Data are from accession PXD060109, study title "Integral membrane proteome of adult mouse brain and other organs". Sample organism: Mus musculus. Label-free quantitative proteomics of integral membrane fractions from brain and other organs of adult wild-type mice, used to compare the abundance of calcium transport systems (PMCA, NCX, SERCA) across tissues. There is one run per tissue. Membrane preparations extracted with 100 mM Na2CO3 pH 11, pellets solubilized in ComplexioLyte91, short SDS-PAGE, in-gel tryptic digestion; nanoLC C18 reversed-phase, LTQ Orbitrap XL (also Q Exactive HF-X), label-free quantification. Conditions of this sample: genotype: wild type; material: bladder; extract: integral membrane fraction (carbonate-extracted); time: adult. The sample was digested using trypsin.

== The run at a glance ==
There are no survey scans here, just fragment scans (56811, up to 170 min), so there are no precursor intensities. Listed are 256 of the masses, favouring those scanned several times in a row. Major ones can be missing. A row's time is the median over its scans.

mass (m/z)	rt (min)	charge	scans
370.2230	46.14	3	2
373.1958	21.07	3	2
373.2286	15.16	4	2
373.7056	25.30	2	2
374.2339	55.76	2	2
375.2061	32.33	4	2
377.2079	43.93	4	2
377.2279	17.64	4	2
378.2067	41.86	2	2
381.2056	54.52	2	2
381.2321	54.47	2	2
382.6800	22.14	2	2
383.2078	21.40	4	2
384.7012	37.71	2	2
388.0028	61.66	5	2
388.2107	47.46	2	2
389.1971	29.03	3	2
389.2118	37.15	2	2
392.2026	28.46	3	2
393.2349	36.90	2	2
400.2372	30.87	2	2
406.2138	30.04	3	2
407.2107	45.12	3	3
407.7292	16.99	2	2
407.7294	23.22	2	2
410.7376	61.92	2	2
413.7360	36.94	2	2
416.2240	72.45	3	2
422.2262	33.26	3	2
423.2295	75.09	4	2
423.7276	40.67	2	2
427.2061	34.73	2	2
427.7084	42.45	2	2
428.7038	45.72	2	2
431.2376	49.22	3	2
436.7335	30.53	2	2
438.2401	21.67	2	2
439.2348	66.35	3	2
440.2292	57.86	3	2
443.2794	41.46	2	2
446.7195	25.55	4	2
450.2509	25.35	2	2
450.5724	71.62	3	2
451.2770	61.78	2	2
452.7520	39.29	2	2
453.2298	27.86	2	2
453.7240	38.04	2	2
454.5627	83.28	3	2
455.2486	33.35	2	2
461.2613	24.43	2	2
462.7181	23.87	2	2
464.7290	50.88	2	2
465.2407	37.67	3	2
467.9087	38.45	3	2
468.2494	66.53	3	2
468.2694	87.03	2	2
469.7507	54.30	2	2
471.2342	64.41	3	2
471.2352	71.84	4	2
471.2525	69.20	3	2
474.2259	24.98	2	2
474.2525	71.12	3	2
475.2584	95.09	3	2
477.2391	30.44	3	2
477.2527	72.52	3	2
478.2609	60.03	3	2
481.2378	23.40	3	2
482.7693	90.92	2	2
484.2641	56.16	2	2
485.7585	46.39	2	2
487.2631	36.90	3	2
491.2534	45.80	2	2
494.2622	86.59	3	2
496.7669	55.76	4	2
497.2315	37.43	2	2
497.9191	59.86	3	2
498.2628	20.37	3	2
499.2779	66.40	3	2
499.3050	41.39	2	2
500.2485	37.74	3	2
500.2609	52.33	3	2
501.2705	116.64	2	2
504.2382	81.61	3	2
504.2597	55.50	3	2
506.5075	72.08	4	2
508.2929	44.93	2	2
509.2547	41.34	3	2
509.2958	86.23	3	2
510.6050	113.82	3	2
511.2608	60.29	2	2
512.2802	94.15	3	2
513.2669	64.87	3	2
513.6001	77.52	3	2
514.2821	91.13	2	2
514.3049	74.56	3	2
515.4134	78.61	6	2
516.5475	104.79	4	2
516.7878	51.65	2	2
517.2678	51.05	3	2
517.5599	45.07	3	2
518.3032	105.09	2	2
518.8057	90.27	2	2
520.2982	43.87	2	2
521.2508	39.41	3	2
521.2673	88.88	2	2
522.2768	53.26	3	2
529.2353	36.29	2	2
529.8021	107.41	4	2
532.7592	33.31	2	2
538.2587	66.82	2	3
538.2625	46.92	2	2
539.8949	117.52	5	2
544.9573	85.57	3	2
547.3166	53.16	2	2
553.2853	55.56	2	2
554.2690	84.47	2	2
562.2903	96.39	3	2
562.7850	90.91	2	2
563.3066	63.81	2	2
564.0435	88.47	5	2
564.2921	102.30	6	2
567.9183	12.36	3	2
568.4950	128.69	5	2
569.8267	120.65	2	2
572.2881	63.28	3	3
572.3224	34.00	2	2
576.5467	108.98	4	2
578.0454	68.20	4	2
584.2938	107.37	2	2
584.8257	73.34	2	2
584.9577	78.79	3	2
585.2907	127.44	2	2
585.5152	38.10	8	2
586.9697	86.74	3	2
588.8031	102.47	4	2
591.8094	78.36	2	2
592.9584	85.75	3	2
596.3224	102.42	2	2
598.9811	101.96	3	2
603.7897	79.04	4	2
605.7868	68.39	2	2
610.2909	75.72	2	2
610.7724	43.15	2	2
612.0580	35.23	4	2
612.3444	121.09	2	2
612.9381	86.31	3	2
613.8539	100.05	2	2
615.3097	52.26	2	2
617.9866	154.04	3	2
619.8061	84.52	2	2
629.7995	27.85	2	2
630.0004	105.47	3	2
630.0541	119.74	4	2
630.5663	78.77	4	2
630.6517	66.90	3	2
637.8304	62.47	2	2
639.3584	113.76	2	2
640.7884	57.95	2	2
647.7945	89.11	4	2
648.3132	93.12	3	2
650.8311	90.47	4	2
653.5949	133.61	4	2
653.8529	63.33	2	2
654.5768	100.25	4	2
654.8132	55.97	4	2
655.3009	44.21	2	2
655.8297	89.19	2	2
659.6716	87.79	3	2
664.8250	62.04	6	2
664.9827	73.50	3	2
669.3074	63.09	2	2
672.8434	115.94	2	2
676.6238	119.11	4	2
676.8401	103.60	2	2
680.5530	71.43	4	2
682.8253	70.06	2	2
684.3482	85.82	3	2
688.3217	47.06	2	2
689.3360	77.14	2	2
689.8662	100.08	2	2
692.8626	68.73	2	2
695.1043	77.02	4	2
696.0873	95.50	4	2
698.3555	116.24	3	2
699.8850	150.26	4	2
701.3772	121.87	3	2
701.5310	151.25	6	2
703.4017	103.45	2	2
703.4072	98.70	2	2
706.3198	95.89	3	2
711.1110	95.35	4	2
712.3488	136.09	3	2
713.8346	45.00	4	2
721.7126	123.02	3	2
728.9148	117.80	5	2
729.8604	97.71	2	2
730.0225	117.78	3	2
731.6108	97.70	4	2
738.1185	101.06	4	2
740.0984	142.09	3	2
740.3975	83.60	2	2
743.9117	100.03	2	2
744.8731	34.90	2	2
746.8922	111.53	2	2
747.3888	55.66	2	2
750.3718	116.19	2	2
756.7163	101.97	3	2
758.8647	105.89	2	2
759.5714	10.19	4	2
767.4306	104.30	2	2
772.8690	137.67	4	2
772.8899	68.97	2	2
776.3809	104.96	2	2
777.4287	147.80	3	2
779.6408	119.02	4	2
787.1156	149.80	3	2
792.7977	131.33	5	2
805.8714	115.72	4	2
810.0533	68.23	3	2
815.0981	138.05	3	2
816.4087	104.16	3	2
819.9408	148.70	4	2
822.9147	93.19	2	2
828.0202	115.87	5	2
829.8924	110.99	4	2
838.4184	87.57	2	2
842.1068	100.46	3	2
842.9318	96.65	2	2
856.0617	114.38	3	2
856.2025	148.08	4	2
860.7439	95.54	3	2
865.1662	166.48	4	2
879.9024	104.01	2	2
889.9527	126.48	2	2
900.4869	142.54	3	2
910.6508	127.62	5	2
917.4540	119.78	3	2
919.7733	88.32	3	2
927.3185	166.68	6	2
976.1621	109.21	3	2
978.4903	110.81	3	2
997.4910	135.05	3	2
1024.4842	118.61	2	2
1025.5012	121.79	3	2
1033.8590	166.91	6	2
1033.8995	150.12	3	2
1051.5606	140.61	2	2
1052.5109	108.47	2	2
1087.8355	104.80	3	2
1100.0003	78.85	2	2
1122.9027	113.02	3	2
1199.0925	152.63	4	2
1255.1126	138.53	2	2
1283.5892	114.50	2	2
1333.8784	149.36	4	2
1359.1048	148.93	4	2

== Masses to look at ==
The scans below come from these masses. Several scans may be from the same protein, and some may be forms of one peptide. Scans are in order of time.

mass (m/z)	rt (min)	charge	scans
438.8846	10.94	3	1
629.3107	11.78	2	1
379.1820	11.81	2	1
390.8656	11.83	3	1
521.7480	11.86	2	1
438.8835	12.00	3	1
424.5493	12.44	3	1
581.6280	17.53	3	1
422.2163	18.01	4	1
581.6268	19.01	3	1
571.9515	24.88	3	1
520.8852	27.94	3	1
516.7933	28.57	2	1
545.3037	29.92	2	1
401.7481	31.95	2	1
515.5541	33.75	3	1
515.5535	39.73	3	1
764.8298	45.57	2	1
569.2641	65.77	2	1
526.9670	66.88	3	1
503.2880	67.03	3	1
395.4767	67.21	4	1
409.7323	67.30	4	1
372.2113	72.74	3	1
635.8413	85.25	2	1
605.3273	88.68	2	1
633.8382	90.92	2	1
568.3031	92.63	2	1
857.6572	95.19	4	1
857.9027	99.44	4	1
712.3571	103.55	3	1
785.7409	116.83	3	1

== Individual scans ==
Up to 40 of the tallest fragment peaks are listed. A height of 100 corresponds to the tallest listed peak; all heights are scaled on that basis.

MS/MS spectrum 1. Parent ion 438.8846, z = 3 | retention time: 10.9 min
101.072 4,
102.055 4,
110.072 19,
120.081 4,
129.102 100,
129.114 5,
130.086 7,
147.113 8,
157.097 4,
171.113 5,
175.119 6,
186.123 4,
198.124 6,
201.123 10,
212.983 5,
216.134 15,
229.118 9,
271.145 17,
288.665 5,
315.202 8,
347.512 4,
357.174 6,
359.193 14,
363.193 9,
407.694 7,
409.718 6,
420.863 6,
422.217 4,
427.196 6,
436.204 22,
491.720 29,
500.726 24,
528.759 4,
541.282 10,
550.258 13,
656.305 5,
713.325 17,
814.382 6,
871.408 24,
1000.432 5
Assignment: SKVEGTGDTH[Carbamidomethyl]AR
Posterior probability: 0.70
Lower-ranked matches: anything else 0.30
From: Synemin (Synm, Q70IV5), if the peptide is right
Peaks accounted for: {"imm(E)": 102.055, "imm(H)": 110.072, "imm(R)": 129.114, "y1": 175.119, "b2-H2O": 198.124, "internal VE-CO": 201.123, "b2": 216.134, "internal VE": 229.118, "y4 2+": 271.145, "b3": 315.202, "y6 2+": 357.174, "y7 2+": 407.694, "y8-H2O 2+": 427.196, "y8 2+": 436.204, "y9-H2O 2+": 491.720, "y9 2+": 500.726, "y4": 541.282, "y10 2+": 550.258, "y5": 656.305, "y6": 713.325, "y7": 814.382, "y8": 871.408, "y9": 1000.432}

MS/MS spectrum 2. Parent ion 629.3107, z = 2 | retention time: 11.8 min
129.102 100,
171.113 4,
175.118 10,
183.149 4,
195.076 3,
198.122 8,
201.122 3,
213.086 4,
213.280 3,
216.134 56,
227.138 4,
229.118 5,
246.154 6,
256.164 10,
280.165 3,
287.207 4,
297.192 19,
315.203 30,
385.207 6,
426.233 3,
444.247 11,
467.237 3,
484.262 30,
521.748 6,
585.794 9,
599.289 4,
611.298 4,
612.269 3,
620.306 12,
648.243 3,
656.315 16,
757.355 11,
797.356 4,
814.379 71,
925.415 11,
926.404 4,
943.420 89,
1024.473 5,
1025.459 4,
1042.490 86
Assignment: SKVEGTGDTHAR
Posterior probability: 0.99
Lower-ranked matches: n/a
From: Synemin (Synm, Q70IV5)
Peaks accounted for: {"y1": 175.118, "b2-H2O": 198.122, "internal VE-CO": 201.122, "b2": 216.134, "internal VE": 229.118, "y2": 246.154, "a3": 287.207, "b3-H2O": 297.192, "b3": 315.203, "b4-H2O": 426.233, "b4": 444.247, "y4-NH3": 467.237, "y4": 484.262, "y10 2+": 521.748, "y11 2+": 585.794, "y5": 599.289, "p-H2O 2+": 620.306, "y6": 656.315, "y7": 757.355, "y8-NH3": 797.356, "y8": 814.379, "y9-H2O": 925.415, "y9": 943.420, "y10-H2O": 1024.473, "y10-NH3": 1025.459, "y10": 1042.490}

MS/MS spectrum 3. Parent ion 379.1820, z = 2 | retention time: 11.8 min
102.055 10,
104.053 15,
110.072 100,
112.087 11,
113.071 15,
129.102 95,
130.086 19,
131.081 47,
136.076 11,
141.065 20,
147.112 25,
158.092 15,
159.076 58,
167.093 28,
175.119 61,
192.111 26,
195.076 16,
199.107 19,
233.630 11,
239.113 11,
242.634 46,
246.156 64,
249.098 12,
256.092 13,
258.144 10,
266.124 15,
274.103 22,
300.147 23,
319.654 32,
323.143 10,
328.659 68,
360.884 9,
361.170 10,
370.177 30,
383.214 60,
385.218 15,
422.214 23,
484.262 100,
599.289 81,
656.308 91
Against scan 2, the neutral mass is about 500.26 Da lighter. The peaks in common include that scan's y1, y2, y4, y5 and y6.
Assignment: TGDTHAR
Posterior probability: 0.99
Lower-ranked matches: n/a
From: Synemin (Synm, Q70IV5)
Peaks accounted for: {"imm(H)": 110.072, "imm(R-NH3)": 112.087, "a2": 131.081, "b2-H2O": 141.065, "y1-NH3": 158.092, "b2": 159.076, "y1": 175.119, "y4-H2O 2+": 233.630, "internal TH": 239.113, "y4 2+": 242.634, "y2": 246.156, "b3-H2O": 256.092, "b3": 274.103, "y5 2+": 300.147, "y6-H2O 2+": 319.654, "y6 2+": 328.659, "p-H2O 2+": 370.177, "y3": 383.214, "y4": 484.262, "y5": 599.289, "y6": 656.308}

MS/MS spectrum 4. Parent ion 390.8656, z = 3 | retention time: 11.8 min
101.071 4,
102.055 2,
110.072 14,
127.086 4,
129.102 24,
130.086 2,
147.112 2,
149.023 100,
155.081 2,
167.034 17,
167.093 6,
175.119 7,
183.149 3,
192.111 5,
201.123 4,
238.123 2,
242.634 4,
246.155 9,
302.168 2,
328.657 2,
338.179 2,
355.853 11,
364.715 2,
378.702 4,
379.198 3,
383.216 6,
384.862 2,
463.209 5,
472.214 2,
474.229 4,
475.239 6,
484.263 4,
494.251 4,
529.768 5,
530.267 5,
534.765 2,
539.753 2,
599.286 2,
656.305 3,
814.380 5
Relative to scan 2, this peptide measures about 87.03 Da lighter. The peaks in common include scan 2's y1, y2, y4, y5, y6 and y8.
Assignment: KVEGTGDTHAR
Posterior probability: 0.99
Lower-ranked matches: n/a
From: Synemin (Synm, Q70IV5)
Peaks accounted for: {"imm(E)": 102.055, "imm(H)": 110.072, "y1": 175.119, "y3 2+": 192.111, "y4 2+": 242.634, "y2": 246.155, "y6 2+": 328.657, "y3": 383.216, "p-H2O 3+": 384.862, "y9-H2O 2+": 463.209, "y9 2+": 472.214, "y4": 484.263, "y5": 599.286, "y6": 656.305, "y8": 814.380}

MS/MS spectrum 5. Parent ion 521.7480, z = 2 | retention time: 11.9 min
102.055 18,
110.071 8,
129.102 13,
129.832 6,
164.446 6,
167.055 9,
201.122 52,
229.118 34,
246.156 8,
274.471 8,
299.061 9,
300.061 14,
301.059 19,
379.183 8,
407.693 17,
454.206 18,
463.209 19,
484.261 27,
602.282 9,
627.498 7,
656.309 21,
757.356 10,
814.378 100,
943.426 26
Compared with scan 4, the neutral mass is about 128.09 Da lighter. Recurring here: that scan's y2, y4, y6 and y8.
Assignment: VEGTGDTHAR
Posterior probability: 0.99
Lower-ranked matches: n/a
From: Synemin (Synm, Q70IV5)
Peaks accounted for: {"imm(E)": 102.055, "imm(H)": 110.071, "a2": 201.122, "b2": 229.118, "y2": 246.156, "y7 2+": 379.183, "y8 2+": 407.693, "y9-H2O 2+": 463.209, "y4": 484.261, "y6": 656.309, "y7": 757.356, "y8": 814.378, "y9": 943.426}

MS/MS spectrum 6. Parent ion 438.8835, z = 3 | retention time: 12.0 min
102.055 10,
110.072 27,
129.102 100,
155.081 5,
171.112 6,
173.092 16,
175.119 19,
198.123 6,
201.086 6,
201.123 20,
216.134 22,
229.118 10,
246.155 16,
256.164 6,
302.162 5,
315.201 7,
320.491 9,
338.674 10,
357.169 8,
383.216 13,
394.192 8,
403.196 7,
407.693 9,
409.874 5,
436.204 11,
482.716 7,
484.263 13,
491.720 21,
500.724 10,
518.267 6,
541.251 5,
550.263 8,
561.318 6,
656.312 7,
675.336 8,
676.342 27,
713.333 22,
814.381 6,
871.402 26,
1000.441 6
Compared with scan 2, this peptide measures about 57.02 Da heavier. The peaks in common include that scan's b2, b3, y1, y2 and y4. Moved by the same mass: that scan's y5 to 656.312, y6 to 713.333, y7 to 814.381, y8 to 871.402, y9 to 1000.441.
Assignment: SKVEGTGD[Carbamidomethyl]THAR
Posterior probability: 0.90
Lower-ranked matches: n/a
From: Synemin (Synm, Q70IV5)
Peaks accounted for: {"imm(E)": 102.055, "imm(H)": 110.072, "y1": 175.119, "b2-H2O": 198.123, "internal VE-CO": 201.123, "b2": 216.134, "internal VE": 229.118, "y2": 246.155, "b3": 315.201, "y6 2+": 357.169, "y3": 383.216, "y7 2+": 407.693, "y11 3+": 409.874, "y8 2+": 436.204, "y4": 484.263, "y9-H2O 2+": 491.720, "y9 2+": 500.724, "y10-H2O 2+": 541.251, "y10 2+": 550.263, "y5": 656.312, "y6": 713.333, "y7": 814.381, "y8": 871.402, "y9": 1000.441}

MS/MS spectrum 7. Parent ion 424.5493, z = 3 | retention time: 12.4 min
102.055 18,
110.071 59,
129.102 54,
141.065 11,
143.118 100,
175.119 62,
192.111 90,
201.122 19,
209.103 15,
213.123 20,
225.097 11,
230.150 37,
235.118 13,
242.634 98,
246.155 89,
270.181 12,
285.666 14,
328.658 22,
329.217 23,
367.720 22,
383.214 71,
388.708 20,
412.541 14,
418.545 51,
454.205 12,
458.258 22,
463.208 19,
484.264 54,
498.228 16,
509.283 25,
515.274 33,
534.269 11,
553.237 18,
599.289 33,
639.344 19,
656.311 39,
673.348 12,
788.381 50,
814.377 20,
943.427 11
Against scan 2, the neutral mass is about 14.02 Da heavier. Shared peaks include that scan's y1, y2, y4, y5, y6, y8 and y9. Moved by the same mass: scan 2's b2 to 230.150, b3 to 329.217, b4 to 458.258.
Assignment: SK[Methyl]VEGTGDTHAR
Posterior probability: 0.85
Lower-ranked matches: anything else 0.15
From: Synemin (Synm, Q70IV5)
Peaks accounted for: {"imm(E)": 102.055, "imm(H)": 110.071, "y1": 175.119, "y3 2+": 192.111, "internal HA": 209.103, "b2-NH3": 213.123, "b2": 230.150, "y4 2+": 242.634, "y2": 246.155, "y6 2+": 328.658, "b3": 329.217, "y3": 383.214, "p-H2O 3+": 418.545, "b4": 458.258, "y9-H2O 2+": 463.208, "y4": 484.264, "b5": 515.274, "y5": 599.289, "y6": 656.311, "b7": 673.348, "b8": 788.381, "y8": 814.377, "y9": 943.427}

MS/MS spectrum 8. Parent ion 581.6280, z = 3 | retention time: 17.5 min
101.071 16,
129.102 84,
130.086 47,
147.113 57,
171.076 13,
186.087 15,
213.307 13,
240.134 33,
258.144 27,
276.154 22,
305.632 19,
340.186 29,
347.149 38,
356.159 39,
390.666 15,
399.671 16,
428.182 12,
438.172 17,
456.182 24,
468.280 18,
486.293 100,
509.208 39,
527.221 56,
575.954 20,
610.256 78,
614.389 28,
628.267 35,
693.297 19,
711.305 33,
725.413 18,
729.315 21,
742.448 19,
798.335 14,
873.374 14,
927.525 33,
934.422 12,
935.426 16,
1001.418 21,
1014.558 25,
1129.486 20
Assignment: [Carbamidomethyl]-HSSSATTSGQQKPLEK
Posterior probability: 0.70
Lower-ranked matches: anything else 0.30
From: Synemin (Synm, Q70IV5), if the peptide is right
Peaks accounted for: {"imm(Q)": 101.071, "y1-H2O": 129.102, "y1-NH3": 130.086, "y1": 147.113, "internal GQ": 186.087, "y2-H2O": 258.144, "y2": 276.154, "b6-H2O 2+": 305.632, "internal PLE": 340.186, "b7-H2O 2+": 356.159, "b8-H2O 2+": 399.671, "b9-H2O 2+": 428.182, "b4-H2O": 438.172, "b4": 456.182, "y4-H2O": 468.280, "y4": 486.293, "b5-H2O": 509.208, "b5": 527.221, "p-NH3 3+": 575.954, "b6-H2O": 610.256, "y5": 614.389, "b6": 628.267, "b7-H2O": 711.305, "y6-NH3": 725.413, "b7": 729.315, "y6": 742.448, "b8-H2O": 798.335, "b9": 873.374, "y8": 927.525, "b10": 1001.418, "y9": 1014.558, "b11": 1129.486}

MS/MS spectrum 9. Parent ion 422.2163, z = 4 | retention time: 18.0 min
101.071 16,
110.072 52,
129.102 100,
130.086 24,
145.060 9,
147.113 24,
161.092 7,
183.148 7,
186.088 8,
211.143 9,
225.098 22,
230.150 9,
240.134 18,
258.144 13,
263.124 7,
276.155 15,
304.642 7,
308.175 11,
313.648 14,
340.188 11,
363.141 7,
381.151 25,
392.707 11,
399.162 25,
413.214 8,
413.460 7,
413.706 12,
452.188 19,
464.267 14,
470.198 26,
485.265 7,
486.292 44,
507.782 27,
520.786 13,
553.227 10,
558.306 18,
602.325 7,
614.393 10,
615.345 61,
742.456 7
Assignment: HSSSATTSGQQKPLEK
Posterior probability: 0.99
Lower-ranked matches: n/a
From: Synemin (Synm, Q70IV5)
Peaks accounted for: {"imm(Q)": 101.071, "imm(H)": 110.072, "y1-H2O": 129.102, "y1-NH3": 130.086, "internal SG": 145.060, "y1": 147.113, "internal PL-CO": 183.148, "internal GQ": 186.088, "internal PL": 211.143, "b2": 225.098, "y2-H2O": 258.144, "y2": 276.155, "internal PLE": 340.188, "b4-H2O": 381.151, "b4": 399.162, "b5-H2O": 452.188, "y8 2+": 464.267, "b5": 470.198, "y4": 486.292, "y9 2+": 507.782, "y10 2+": 558.306, "y5": 614.393}

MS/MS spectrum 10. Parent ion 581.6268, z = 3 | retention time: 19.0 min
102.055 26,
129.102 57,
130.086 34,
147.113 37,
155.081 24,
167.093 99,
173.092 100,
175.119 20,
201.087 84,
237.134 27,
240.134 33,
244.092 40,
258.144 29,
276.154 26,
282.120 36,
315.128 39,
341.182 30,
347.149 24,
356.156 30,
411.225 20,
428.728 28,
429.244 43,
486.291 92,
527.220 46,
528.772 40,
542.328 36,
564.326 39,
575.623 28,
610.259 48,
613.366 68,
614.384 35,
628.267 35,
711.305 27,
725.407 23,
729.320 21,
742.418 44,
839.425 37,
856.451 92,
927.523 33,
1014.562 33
Assignment: H[Carbamidomethyl]SSSATTSGQQKPLEK
Posterior probability: 0.45
Lower-ranked matches: [Carbamidomethyl]-HSSSATTSGQQKPLEK 0.25; anything else 0.30
From: Synemin (Synm, Q70IV5), if the peptide is right
Fragments explained for the leading candidate: {"imm(E)": 102.055, "y1-H2O": 129.102, "y1-NH3": 130.086, "y1": 147.113, "internal AT-H2O": 155.081, "a1": 167.093, "internal AT": 173.092, "y2-H2O": 258.144, "y2": 276.154, "b2": 282.120, "b7-H2O 2+": 356.156, "y4": 486.291, "b5": 527.220, "p-H2O 3+": 575.623, "b6-H2O": 610.259, "y5": 614.384, "b6": 628.267, "b7-H2O": 711.305, "b7": 729.320, "y8": 927.523, "y9": 1014.562}

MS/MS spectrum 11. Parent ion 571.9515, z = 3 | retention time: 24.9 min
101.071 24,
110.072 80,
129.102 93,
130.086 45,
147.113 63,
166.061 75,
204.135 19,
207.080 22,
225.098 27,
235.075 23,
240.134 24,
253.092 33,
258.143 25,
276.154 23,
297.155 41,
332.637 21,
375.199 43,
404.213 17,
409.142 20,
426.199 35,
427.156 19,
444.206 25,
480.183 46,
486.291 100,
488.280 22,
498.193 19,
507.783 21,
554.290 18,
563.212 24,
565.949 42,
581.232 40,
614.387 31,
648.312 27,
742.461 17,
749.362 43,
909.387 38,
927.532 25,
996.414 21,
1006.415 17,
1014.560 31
Against scan 9, the neutral mass is about 28.00 Da heavier. Shared peaks include scan 9's y1, y2, y4, y5 and y9 2+. Moved by the same mass: that scan's b2 to 253.092, b4 to 427.156, b5 to 498.193.
Assignment: [Formyl]-HSSSATTSGQQKPLEK
Posterior probability: 0.85
Lower-ranked matches: anything else 0.15
From: Synemin (Synm, Q70IV5)
Peaks accounted for: {"imm(Q)": 101.071, "imm(H)": 110.072, "y1-H2O": 129.102, "y1-NH3": 130.086, "y1": 147.113, "b1": 166.061, "a2": 225.098, "b2": 253.092, "y2-H2O": 258.143, "y2": 276.154, "b4-H2O": 409.142, "b4": 427.156, "b5-H2O": 480.183, "y4": 486.291, "b5": 498.193, "y9 2+": 507.783, "p-H2O 3+": 565.949, "b6-H2O": 581.232, "y5": 614.387, "y8": 927.532, "y9": 1014.560}

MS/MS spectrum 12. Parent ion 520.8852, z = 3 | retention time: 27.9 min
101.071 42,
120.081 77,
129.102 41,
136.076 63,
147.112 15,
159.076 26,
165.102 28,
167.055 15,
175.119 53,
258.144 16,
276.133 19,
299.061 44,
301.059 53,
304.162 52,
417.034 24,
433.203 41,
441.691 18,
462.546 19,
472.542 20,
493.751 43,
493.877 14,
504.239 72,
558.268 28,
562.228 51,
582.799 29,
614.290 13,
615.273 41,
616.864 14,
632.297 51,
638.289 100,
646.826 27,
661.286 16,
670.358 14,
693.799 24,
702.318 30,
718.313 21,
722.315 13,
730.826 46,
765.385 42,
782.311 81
Assignment: M[Oxidation]REEYGM[Oxidation]QAEER
Posterior probability: 0.99
Lower-ranked matches: n/a
From: Synemin (Synm, Q70IV5)
Peaks accounted for: {"imm(Q)": 101.071, "imm(Y)": 136.076, "y1": 175.119, "y2": 304.162, "y3": 433.203, "y4": 504.239, "b4": 562.228, "y5-H2O": 614.290, "y5-NH3": 615.273, "y5": 632.297, "b6-CH4SO": 718.313, "b6": 782.311}

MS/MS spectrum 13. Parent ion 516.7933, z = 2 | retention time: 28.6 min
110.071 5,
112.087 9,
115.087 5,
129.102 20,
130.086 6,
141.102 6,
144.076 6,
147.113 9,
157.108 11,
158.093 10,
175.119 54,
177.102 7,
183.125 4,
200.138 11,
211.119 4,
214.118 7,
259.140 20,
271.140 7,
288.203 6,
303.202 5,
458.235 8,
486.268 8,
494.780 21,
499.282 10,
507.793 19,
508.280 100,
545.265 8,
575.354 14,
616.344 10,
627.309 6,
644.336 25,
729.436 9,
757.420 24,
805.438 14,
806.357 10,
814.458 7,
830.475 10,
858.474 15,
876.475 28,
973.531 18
Assignment: RATESVITR
Posterior probability: 0.99
Lower-ranked matches: n/a
From: Synemin (Synm, Q70IV5)
Peaks accounted for: {"imm(R-NH3)": 112.087, "y1-H2O": 157.108, "y1-NH3": 158.093, "y1": 175.119, "b2-NH3": 211.119, "y2-NH3": 259.140, "b4": 458.235, "p-H2O 2+": 507.793, "p-NH3 2+": 508.280, "b5": 545.265, "y5": 575.354, "a6": 616.344, "b6-NH3": 627.309, "b6": 644.336, "b7": 757.420, "y7": 805.438, "a8": 830.475, "b8": 858.474, "y8": 876.475}

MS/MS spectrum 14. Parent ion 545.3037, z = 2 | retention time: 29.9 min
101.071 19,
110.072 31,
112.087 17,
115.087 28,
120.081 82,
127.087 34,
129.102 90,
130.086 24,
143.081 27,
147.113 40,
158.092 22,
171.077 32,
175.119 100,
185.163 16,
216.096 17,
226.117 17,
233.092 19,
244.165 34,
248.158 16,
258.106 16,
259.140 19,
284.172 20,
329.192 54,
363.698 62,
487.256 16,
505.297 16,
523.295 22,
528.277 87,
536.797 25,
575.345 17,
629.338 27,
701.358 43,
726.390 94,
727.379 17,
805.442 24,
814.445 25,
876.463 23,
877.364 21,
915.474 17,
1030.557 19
Against scan 13, this peptide measures about 57.02 Da heavier. Shared peaks include that scan's y1, y5, y7 and y8. Moved by the same mass: scan 13's b6 to 701.358, b7 to 814.445, b8 to 915.474.
Assignment: [Carbamidomethyl]-RATESVITR
Posterior probability: 0.60
Lower-ranked matches: RATE[Carbamidomethyl]SVITR 0.10; anything else 0.30
From: Synemin (Synm, Q70IV5), if the peptide is right
Fragments explained for the leading candidate: {"imm(R-NH3)": 112.087, "y1-NH3": 158.092, "y1": 175.119, "y2-NH3": 259.140, "p-NH3 2+": 536.797, "y5": 575.345, "b6": 701.358, "y7": 805.442, "b7": 814.445, "y8": 876.463, "b8": 915.474}

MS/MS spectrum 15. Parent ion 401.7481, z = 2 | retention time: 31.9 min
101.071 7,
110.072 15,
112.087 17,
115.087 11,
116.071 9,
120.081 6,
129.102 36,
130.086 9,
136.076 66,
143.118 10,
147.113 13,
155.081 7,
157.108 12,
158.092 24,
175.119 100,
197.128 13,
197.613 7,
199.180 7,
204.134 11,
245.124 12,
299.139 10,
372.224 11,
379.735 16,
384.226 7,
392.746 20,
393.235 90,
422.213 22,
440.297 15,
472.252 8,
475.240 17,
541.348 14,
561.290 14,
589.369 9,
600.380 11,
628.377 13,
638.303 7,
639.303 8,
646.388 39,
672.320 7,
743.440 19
Assignment: RGLLTSR
Posterior probability: 0.99
Lower-ranked matches: n/a
From: Synemin (Synm, Q70IV5)
Peaks accounted for: {"imm(R-NH3)": 112.087, "y1-H2O": 157.108, "y1-NH3": 158.092, "y1": 175.119, "y2-NH3": 245.124, "p-H2O 2+": 392.746, "p-NH3 2+": 393.235, "b4": 440.297, "b5": 541.348, "y5": 589.369, "a6": 600.380, "b6": 628.377, "y6": 646.388}

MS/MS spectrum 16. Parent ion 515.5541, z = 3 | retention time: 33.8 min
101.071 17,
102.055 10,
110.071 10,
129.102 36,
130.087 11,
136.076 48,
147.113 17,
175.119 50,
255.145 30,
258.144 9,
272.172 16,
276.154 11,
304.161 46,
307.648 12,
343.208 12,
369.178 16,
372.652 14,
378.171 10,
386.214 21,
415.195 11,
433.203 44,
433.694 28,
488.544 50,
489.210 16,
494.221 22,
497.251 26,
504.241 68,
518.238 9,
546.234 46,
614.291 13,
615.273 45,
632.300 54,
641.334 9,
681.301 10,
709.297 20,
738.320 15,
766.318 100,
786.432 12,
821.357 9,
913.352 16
Against scan 12, this peptide measures about 15.99 Da lighter. The peaks in common include scan 12's y1, y2, y3, y4 and y5. Shifted by that mass: scan 12's b4 to 546.234, b6 to 766.318.
Assignment: MREEYGM[Oxidation]QAEER
Posterior probability: 0.99
Lower-ranked matches: n/a
From: Synemin (Synm, Q70IV5)
Peaks accounted for: {"imm(Q)": 101.071, "imm(E)": 102.055, "imm(Y)": 136.076, "y1": 175.119, "y2": 304.161, "y5-H2O 2+": 307.648, "y3-H2O": 415.195, "y3": 433.203, "p-CH4SO 3+": 494.221, "y4": 504.241, "a4": 518.238, "b4": 546.234, "y5-H2O": 614.291, "y5-NH3": 615.273, "y5": 632.300, "a5": 681.301, "b5": 709.297, "a6": 738.320, "b6": 766.318, "b7": 913.352}

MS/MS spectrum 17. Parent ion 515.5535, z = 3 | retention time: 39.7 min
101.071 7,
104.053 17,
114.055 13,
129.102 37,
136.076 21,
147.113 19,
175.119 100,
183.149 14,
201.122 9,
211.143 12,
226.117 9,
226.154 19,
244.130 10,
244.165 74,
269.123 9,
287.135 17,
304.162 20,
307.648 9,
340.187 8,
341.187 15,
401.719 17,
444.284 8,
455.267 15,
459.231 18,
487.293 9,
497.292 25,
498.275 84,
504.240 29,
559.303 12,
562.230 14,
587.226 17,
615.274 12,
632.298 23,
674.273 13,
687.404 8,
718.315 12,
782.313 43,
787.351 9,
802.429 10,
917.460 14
Same precursor as scan 16, but 6 min later. A modification may sit on another residue here, which would move the fragments between the two sites. The peaks in common include that scan's y1, y2, y4 and y5.
Assignment: M[Oxidation]REEYGMQAEER
Posterior probability: 0.99
Lower-ranked matches: n/a
From: Synemin (Synm, Q70IV5)
Peaks accounted for: {"imm(Q)": 101.071, "imm(M)": 104.053, "imm(Y)": 136.076, "y1": 175.119, "y2-NH3": 287.135, "y2": 304.162, "y5-H2O 2+": 307.648, "y4": 504.240, "b4": 562.230, "y5-NH3": 615.274, "y5": 632.298, "b6-CH4SO": 718.315, "b6": 782.313}

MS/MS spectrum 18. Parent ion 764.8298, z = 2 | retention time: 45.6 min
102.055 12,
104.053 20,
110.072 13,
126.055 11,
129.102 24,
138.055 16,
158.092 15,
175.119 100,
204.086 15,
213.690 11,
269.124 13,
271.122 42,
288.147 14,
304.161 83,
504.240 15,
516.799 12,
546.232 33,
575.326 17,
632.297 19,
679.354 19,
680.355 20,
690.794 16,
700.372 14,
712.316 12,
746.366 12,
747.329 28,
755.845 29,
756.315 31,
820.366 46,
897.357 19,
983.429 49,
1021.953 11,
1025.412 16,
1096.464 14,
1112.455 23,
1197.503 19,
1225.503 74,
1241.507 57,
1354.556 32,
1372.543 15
Compared with scan 17, this peptide measures about 15.99 Da lighter. The peaks in common include that scan's y1, y2, y4 and y5. Shifted by that mass: that scan's b4 to 546.232.
Assignment: MREEYGMQAEER
Posterior probability: 0.99
Lower-ranked matches: n/a
From: Synemin (Synm, Q70IV5)
Peaks accounted for: {"imm(E)": 102.055, "imm(M)": 104.053, "y1-NH3": 158.092, "y1": 175.119, "b2-NH3": 271.122, "b2": 288.147, "y2": 304.161, "y4": 504.240, "b4": 546.232, "y5": 632.297, "y11-NH3 2+": 690.794, "p-NH3 2+": 756.315, "y7": 820.366, "b7": 897.357, "y8": 983.429, "b8": 1025.412, "b9": 1096.464, "y9": 1112.455, "a10": 1197.503, "b10": 1225.503, "y10": 1241.507, "b11": 1354.556}

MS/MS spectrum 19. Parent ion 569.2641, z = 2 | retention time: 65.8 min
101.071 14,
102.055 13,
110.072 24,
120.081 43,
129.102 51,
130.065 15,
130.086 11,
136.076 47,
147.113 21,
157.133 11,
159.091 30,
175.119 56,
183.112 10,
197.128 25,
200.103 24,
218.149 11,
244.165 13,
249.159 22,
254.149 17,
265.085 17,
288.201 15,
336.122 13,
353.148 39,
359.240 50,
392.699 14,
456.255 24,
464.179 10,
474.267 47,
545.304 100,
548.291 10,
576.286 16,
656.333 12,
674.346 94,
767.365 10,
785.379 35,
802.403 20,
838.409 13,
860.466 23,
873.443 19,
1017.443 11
Assignment: LC[Trioxidation]AQEADALR
Posterior probability: 0.90
Lower-ranked matches: n/a
From: Synemin (Synm, Q70IV5)
Peaks accounted for: {"imm(Q)": 101.071, "imm(E)": 102.055, "y1": 175.119, "internal AQ": 200.103, "b2": 265.085, "y2": 288.201, "b3": 336.122, "y3": 359.240, "y7-H2O 2+": 392.699, "y4-H2O": 456.255, "b4": 464.179, "y4": 474.267, "y5": 545.304, "y6-H2O": 656.333, "y6": 674.346, "y7-NH3": 785.379, "y7": 802.403, "y8": 873.443}

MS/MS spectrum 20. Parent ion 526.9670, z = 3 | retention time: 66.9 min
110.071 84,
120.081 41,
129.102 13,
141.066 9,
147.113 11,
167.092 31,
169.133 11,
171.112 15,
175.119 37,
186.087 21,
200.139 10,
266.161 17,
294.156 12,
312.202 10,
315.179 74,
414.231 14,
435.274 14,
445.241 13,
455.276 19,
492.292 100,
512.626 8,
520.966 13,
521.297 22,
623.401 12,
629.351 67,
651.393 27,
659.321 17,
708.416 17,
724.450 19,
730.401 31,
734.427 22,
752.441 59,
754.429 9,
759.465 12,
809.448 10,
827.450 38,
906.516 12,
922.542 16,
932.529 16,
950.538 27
Assignment: ANLRPVTPTHGFLR
Posterior probability: 0.99
Lower-ranked matches: n/a
From: Synemin (Synm, Q70IV5)
Peaks accounted for: {"imm(H)": 110.071, "imm(F)": 120.081, "y1": 175.119, "b2": 186.087, "y5 2+": 315.179, "y7 2+": 414.231, "y3": 435.274, "b4": 455.276, "y4": 492.292, "p-H2O 3+": 520.966, "p-NH3 3+": 521.297, "a6": 623.401, "y5": 629.351, "b6": 651.393, "a7": 724.450, "y6": 730.401, "b7-H2O": 734.427, "b7": 752.441, "y13 2+": 754.429, "y7-H2O": 809.448, "y7": 827.450, "a9": 922.542, "b9-H2O": 932.529, "b9": 950.538}

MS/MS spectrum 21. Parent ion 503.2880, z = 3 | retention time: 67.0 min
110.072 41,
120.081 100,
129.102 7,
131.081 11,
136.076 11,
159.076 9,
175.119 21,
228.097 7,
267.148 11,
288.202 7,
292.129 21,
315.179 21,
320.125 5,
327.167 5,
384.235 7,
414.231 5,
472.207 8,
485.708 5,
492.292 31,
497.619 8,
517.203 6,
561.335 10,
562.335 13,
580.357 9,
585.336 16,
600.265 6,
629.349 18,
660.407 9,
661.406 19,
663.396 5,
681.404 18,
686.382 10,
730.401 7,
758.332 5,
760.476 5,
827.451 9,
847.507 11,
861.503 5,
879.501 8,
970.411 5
Relative to scan 20, this peptide measures about 71.04 Da lighter. The peaks in common include scan 20's y1, y4, y5, y5 2+, y6, y7 and y7 2+. Shifted by that mass: that scan's b4 to 384.235 (b3 here), b6 to 580.357 (b5 here), b7 to 681.404 (b6 here), b9 to 879.501 (b8 here).
Assignment: NLRPVTPTHGFLR
Posterior probability: 0.99
Lower-ranked matches: n/a
From: Synemin (Synm, Q70IV5)
Peaks accounted for: {"imm(H)": 110.072, "imm(F)": 120.081, "y1": 175.119, "y2": 288.202, "y5 2+": 315.179, "b3": 384.235, "y7 2+": 414.231, "y4": 492.292, "b5": 580.357, "y5": 629.349, "b6-H2O": 663.396, "b6": 681.404, "y6": 730.401, "y7": 827.451, "b8": 879.501}

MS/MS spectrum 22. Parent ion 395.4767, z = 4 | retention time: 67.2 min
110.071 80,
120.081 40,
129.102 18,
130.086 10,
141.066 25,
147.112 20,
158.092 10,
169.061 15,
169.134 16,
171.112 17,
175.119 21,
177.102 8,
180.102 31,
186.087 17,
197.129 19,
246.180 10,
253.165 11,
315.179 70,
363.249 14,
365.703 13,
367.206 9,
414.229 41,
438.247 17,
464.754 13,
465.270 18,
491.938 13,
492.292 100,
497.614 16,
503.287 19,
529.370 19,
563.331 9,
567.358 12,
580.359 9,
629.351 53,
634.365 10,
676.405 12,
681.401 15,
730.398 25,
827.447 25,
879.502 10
Same neutral mass as scan 20, at another charge and at about the same time. Recurring here: scan 20's b2, y1, y4, y5, y5 2+, y6, y7 and y7 2+.
Assignment: ANLRPVTPTHGFLR
Posterior probability: 0.99
Lower-ranked matches: n/a
From: Synemin (Synm, Q70IV5)
Peaks accounted for: {"imm(H)": 110.071, "imm(F)": 120.081, "a2": 158.092, "b2-NH3": 169.061, "internal PV-CO": 169.134, "y1": 175.119, "b2": 186.087, "internal PV": 197.129, "y5 2+": 315.179, "y6 2+": 365.703, "y7 2+": 414.229, "b4-NH3": 438.247, "y8 2+": 464.754, "y12 3+": 465.270, "y4": 492.292, "y13 3+": 503.287, "y5": 629.351, "b6-NH3": 634.365, "y6": 730.398, "y7": 827.447}

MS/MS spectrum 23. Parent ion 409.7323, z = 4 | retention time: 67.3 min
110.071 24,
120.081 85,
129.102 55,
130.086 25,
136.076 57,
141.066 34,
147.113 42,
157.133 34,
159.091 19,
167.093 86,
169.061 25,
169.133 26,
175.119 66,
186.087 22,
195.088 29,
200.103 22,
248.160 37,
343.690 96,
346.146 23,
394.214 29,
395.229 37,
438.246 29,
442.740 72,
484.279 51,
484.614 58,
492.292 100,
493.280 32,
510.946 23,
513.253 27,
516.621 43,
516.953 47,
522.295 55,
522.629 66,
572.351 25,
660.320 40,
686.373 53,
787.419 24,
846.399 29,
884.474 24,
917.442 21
Against scan 20, the neutral mass is about 57.02 Da heavier. The peaks in common include that scan's b2, y1 and y4. Shifted by that mass, divided by the ion's charge: that scan's y5 to 686.373, y5 2+ to 343.690, y6 to 787.419, y7 to 884.474, y7 2+ to 442.740.
Assignment: ANLRPVTPTH[Carbamidomethyl]GFLR
Posterior probability: 0.75
Lower-ranked matches: anything else 0.25
From: Synemin (Synm, Q70IV5), if the peptide is right
Peaks accounted for: {"imm(H)": 110.071, "imm(F)": 120.081, "b2-NH3": 169.061, "y1": 175.119, "b2": 186.087, "y5 2+": 343.690, "y6 2+": 394.214, "internal PVTP": 395.229, "b4-NH3": 438.246, "y7 2+": 442.740, "y12 3+": 484.279, "y12 3+ iso1": 484.614, "y4": 492.292, "y13 3+": 522.295, "y13 3+ iso1": 522.629, "y5": 686.373, "y6": 787.419, "y7": 884.474}

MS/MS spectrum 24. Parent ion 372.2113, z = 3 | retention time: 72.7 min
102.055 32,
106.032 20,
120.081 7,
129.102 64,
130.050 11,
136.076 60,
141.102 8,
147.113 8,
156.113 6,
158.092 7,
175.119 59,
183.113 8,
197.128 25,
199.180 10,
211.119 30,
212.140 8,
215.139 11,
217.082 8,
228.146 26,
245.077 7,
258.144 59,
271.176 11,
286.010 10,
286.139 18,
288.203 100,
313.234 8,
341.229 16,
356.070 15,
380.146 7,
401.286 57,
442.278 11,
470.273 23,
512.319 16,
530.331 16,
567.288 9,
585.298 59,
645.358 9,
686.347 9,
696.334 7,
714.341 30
Assignment: ARLEDELLR
Posterior probability: 0.99
Lower-ranked matches: n/a
From: Synemin (Synm, Q70IV5)
Peaks accounted for: {"imm(E)": 102.055, "y1-NH3": 158.092, "y1": 175.119, "b2-NH3": 211.119, "internal ED-CO": 217.082, "b2": 228.146, "internal ED": 245.077, "y2-NH3": 271.176, "y2": 288.203, "a3": 313.234, "b3": 341.229, "y3": 401.286, "a4": 442.278, "b4": 470.273, "y4-H2O": 512.319, "y4": 530.331, "b5-H2O": 567.288, "b5": 585.298, "y5": 645.358, "a6": 686.347, "b6-H2O": 696.334, "b6": 714.341}

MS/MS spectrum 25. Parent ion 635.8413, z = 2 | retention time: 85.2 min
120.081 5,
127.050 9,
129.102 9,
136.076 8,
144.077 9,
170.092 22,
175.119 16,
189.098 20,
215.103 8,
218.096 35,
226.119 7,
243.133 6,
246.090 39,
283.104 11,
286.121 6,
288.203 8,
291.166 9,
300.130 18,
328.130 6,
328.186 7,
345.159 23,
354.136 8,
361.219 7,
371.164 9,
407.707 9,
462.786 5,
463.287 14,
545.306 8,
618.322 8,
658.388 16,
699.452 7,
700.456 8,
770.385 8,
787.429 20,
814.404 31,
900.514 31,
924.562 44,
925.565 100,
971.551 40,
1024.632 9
Assignment: [Carbamidomethyl]-NQALELEQLR
Posterior probability: 0.60
Lower-ranked matches: anything else 0.40
From: Synemin (Synm, Q70IV5), if the peptide is right
Peaks accounted for: {"a1": 144.077, "y1": 175.119, "b2-NH3": 283.104, "y2": 288.203, "b2": 300.130, "b3": 371.164, "y4": 545.306, "y5": 658.388, "y6": 787.429, "y7": 900.514, "y8": 971.551}

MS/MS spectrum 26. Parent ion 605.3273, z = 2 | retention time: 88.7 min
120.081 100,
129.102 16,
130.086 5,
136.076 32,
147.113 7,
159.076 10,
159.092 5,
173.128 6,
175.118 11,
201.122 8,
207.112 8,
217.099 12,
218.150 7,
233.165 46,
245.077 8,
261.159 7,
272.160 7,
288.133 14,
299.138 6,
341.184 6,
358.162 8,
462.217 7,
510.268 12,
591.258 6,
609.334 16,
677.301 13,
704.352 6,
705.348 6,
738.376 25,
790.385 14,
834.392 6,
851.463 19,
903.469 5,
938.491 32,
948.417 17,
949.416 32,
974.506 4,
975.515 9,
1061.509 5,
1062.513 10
Assignment: TGLSLEVATYR
Posterior probability: 0.99
Lower-ranked matches: n/a
From: Synemin (Synm, Q70IV5)
Peaks accounted for: {"imm(Y)": 136.076, "b2": 159.076, "y1": 175.118, "b3": 272.160, "b4-H2O": 341.184, "y4": 510.268, "y5": 609.334, "y6": 738.376, "y7": 851.463, "y8": 938.491}
Looks chimeric with: FSALLNDC[Carbamidomethyl]IR/2 at m/z 604.81, with y5 677.301, y6 790.385, y7 903.469, y8 974.506

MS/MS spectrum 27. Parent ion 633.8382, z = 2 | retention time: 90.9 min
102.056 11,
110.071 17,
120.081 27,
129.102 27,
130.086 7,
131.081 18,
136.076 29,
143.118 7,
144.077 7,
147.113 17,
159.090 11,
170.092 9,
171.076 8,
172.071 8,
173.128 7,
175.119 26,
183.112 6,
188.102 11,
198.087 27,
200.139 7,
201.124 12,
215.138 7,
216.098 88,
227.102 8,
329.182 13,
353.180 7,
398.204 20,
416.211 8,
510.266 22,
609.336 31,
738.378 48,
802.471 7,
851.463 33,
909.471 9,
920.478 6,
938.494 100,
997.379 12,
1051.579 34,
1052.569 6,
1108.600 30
Against scan 26, the neutral mass is about 57.02 Da heavier. The peaks in common include scan 26's y1, y4, y5, y6, y7 and y8. Shifted by that mass: that scan's b2 to 216.098, b3 to 329.182.
Assignment: [Carbamidomethyl]-TGLSLEVATYR
Posterior probability: 0.90
Lower-ranked matches: n/a
From: Synemin (Synm, Q70IV5)
Peaks accounted for: {"imm(E)": 102.056, "a1": 131.081, "imm(Y)": 136.076, "internal LS-CO": 173.128, "y1": 175.119, "internal LS-H2O": 183.112, "a2": 188.102, "b2-H2O": 198.087, "internal LS": 201.124, "b2": 216.098, "b3": 329.182, "b4-H2O": 398.204, "b4": 416.211, "y4": 510.266, "y5": 609.336, "y6": 738.378, "y7": 851.463, "y8-H2O": 920.478, "y8": 938.494, "y9": 1051.579, "y10": 1108.600}

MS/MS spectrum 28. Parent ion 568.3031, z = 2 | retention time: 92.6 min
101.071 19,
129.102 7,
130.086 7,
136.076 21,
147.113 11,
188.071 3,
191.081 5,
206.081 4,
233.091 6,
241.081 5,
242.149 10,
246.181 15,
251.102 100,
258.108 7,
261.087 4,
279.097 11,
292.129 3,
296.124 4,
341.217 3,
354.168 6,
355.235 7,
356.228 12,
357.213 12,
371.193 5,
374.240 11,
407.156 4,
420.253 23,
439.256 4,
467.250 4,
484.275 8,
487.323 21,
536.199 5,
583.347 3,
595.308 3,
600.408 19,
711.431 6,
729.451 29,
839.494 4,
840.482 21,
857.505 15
Assignment: DYQELLQVK
Posterior probability: 0.99
Lower-ranked matches: n/a
From: Synemin (Synm, Q70IV5)
Peaks accounted for: {"imm(Q)": 101.071, "y1-H2O": 129.102, "y1-NH3": 130.086, "imm(Y)": 136.076, "y1": 147.113, "internal LQ": 242.149, "y2": 246.181, "a2": 251.102, "internal QE": 258.108, "b2-H2O": 261.087, "b2": 279.097, "internal YQ": 292.129, "internal LQV": 341.217, "internal LLQ": 355.235, "y3-H2O": 356.228, "y3-NH3": 357.213, "internal QEL": 371.193, "y3": 374.240, "b3": 407.156, "y7-H2O 2+": 420.253, "internal QELL": 484.275, "y4": 487.323, "b4": 536.199, "y5": 600.408, "y6": 729.451, "y7-H2O": 839.494, "y7-NH3": 840.482, "y7": 857.505}

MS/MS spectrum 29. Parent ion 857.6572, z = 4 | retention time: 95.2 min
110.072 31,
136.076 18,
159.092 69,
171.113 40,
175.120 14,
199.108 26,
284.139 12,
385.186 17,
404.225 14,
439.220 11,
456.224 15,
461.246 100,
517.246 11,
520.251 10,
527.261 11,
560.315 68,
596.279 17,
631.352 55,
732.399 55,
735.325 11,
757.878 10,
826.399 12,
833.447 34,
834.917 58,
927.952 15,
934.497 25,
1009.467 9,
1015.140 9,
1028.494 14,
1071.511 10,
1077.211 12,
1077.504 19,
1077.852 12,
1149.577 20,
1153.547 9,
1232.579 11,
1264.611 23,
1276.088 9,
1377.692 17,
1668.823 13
Assignment: TPWAAVNHSSASYSNWPGHLDSQTTTAVGSAAR
Posterior probability: 0.99
Lower-ranked matches: n/a
From: Synemin (Synm, Q70IV5)
Peaks accounted for: {"imm(H)": 110.072, "imm(Y)": 136.076, "imm(W)": 159.092, "a2": 171.113, "y1": 175.120, "b2": 199.108, "internal PW": 284.139, "b3": 385.186, "y4": 404.225, "b8 2+": 439.220, "b4": 456.224, "y5": 461.246, "b10-H2O 2+": 517.246, "internal PGHLD": 520.251, "b5": 527.261, "y6": 560.315, "b12-H2O 2+": 596.279, "y7": 631.352, "y8": 732.399, "y15 2+": 757.878, "y17-NH3 2+": 826.399, "y9": 833.447, "y17 2+": 834.917, "y18 2+": 927.952, "y10": 934.497, "y30 3+": 1015.140, "y20 2+": 1028.494, "y12": 1149.577, "y22 2+": 1153.547, "y24 2+": 1232.579, "y13": 1264.611, "y25 2+": 1276.088, "y14": 1377.692, "y17": 1668.823}

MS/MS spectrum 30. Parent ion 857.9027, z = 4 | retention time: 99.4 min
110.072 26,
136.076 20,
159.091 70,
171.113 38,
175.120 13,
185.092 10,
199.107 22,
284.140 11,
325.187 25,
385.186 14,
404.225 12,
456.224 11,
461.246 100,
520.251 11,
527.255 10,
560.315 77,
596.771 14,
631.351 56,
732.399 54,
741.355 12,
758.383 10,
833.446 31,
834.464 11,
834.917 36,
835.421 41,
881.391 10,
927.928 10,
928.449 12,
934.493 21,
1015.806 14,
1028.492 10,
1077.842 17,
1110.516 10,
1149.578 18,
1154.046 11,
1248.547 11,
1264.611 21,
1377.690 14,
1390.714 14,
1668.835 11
Relative to scan 29, the neutral mass is about 0.98 Da heavier. The peaks in common include that scan's y9, y10, y12, y13, y14, y17, y17 2+ and y20 2+.
Assignment: TPWAAVN[Deamidated]HSSASYSNWPGHLDSQTTTAVGSAAR
Posterior probability: 0.65
Lower-ranked matches: TPWAAVNHSSASYSN[Deamidated]WPGHLDSQTTTAVGSAAR 0.15; anything else 0.20
From: Synemin (Synm, Q70IV5)
Fragments explained for the leading candidate: {"imm(H)": 110.072, "imm(Y)": 136.076, "imm(W)": 159.091, "a2": 171.113, "y1": 175.120, "b2": 199.107, "internal PW": 284.140, "b3": 385.186, "y4": 404.225, "b4": 456.224, "y5": 461.246, "internal PGHLD": 520.251, "b5": 527.255, "y6": 560.315, "b12-H2O 2+": 596.771, "y7": 631.351, "y8": 732.399, "b7": 741.355, "y9": 833.446, "y17 2+": 834.917, "y17 2+ iso1": 835.421, "y10": 934.493, "y20 2+": 1028.492, "y12": 1149.578, "y13": 1264.611, "y14": 1377.690, "y17": 1668.835}

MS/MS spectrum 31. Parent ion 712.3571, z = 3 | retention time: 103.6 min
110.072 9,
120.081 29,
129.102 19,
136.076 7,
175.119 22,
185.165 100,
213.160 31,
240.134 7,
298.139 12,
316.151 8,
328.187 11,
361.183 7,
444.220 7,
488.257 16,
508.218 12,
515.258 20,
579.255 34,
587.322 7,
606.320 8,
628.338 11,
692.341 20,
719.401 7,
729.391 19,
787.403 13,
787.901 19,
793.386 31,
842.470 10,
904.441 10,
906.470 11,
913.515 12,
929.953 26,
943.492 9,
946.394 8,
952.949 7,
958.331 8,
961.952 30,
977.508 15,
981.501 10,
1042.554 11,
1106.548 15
Assignment: VIDSLEDEKEALTLAM[Oxidation]ADR
Posterior probability: 0.99
Lower-ranked matches: n/a
From: Synemin (Synm, Q70IV5)
Peaks accounted for: {"y1": 175.119, "a2": 185.165, "b2": 213.160, "internal IDS-H2O": 298.139, "internal IDS": 316.151, "b3": 328.187, "y3": 361.183, "y4-CH4SO": 444.220, "y4": 508.218, "b9 2+": 515.258, "y5": 579.255, "y6-CH4SO": 628.338, "y6": 692.341, "y7-CH4SO": 729.391, "y7": 793.386, "y8-CH4SO": 842.470, "y16 2+": 904.441, "y8": 906.470, "y9-CH4SO": 913.515, "y17-CH4SO 2+": 929.953, "y17-H2O 2+": 952.949, "y17 2+": 961.952, "y9": 977.508, "y10-CH4SO": 1042.554, "y10": 1106.548}
Looks chimeric with: SNTHDDC[Carbamidomethyl]QVTNPSTGHLFDLSSLSGR/4 at m/z 712.08, with y6 606.320, y7 719.401, b8 958.331, y9 981.501

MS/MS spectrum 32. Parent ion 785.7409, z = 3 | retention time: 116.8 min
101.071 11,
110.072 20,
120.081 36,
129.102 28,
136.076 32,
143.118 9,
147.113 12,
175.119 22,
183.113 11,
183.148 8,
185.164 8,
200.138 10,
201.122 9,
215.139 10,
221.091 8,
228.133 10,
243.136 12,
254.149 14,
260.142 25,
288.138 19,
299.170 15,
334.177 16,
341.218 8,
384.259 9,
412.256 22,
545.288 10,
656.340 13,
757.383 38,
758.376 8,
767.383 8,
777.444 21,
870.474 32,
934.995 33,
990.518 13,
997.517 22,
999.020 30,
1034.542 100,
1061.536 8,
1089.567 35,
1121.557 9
Assignment: LC[Propionamide]AQEADALRNQALELEQLR
Posterior probability: 0.40
Lower-ranked matches: anything else 0.60
From: Synemin (Synm, Q70IV5), if the peptide is right
Peaks accounted for: {"imm(Q)": 101.071, "y1": 175.119, "a2": 260.142, "b2": 288.138, "y13 2+": 777.444, "y15 2+": 870.474, "y16 2+": 934.995, "y17-NH3 2+": 990.518, "y17 2+": 999.020, "y18 2+": 1034.542, "y19 2+": 1121.557}

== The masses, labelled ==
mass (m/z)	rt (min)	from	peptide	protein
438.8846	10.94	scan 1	SKVEGTGDTH[Carbamidomethyl]AR (uncertain)	Synm, if the peptide is right
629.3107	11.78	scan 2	SKVEGTGDTHAR	Synm
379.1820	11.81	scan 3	TGDTHAR	Synm
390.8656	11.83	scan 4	KVEGTGDTHAR	Synm
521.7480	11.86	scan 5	VEGTGDTHAR	Synm
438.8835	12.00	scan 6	SKVEGTGD[Carbamidomethyl]THAR	Synm
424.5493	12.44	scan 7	SK[Methyl]VEGTGDTHAR	Synm
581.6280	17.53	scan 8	[Carbamidomethyl]-HSSSATTSGQQKPLEK (uncertain)	Synm, if the peptide is right
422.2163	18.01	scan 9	HSSSATTSGQQKPLEK	Synm
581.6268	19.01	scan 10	H[Carbamidomethyl]SSSATTSGQQKPLEK (only a guess)	Synm, if the peptide is right
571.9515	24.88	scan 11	[Formyl]-HSSSATTSGQQKPLEK	Synm
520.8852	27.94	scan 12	M[Oxidation]REEYGM[Oxidation]QAEER	Synm
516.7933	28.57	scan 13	RATESVITR	Synm
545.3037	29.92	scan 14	[Carbamidomethyl]-RATESVITR (uncertain)	Synm, if the peptide is right
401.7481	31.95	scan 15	RGLLTSR	Synm
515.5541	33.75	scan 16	MREEYGM[Oxidation]QAEER	Synm
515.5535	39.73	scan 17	M[Oxidation]REEYGMQAEER	Synm
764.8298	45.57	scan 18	MREEYGMQAEER	Synm
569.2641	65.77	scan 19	LC[Trioxidation]AQEADALR	Synm
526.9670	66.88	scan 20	ANLRPVTPTHGFLR	Synm
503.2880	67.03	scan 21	NLRPVTPTHGFLR	Synm
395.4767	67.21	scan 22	ANLRPVTPTHGFLR	Synm
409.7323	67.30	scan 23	ANLRPVTPTH[Carbamidomethyl]GFLR (uncertain)	Synm, if the peptide is right
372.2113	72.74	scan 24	ARLEDELLR	Synm
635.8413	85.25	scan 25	[Carbamidomethyl]-NQALELEQLR (uncertain)	Synm, if the peptide is right
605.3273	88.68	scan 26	TGLSLEVATYR	Synm
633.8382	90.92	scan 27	[Carbamidomethyl]-TGLSLEVATYR	Synm
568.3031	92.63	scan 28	DYQELLQVK	Synm
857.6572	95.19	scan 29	TPWAAVNHSSASYSNWPGHLDSQTTTAVGSAAR	Synm
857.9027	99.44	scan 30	TPWAAVN[Deamidated]HSSASYSNWPGHLDSQTTTAVGSAAR (site uncertain)	Synm
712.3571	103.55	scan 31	VIDSLEDEKEALTLAM[Oxidation]ADR	Synm
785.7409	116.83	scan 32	LC[Propionamide]AQEADALRNQALELEQLR (only a guess)	Synm, if the peptide is right

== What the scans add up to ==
- Scans 2, 3, 4, 5, 6, 7, 9, 11, 12, 13, 15, 16, 17, 18, 19, 20, 21, 22, 24, 26, 27, 28, 29, 30 and 31: 16 peptides of Synemin (Synm, Q70IV5). These scans cover residues 229-238, 249-269, 272-290, 293-312, 363-418, 424-437 and 450-470 of its 1561 residues. Scans 1, 8, 10, 14, 23, 25 and 32 may belong here too.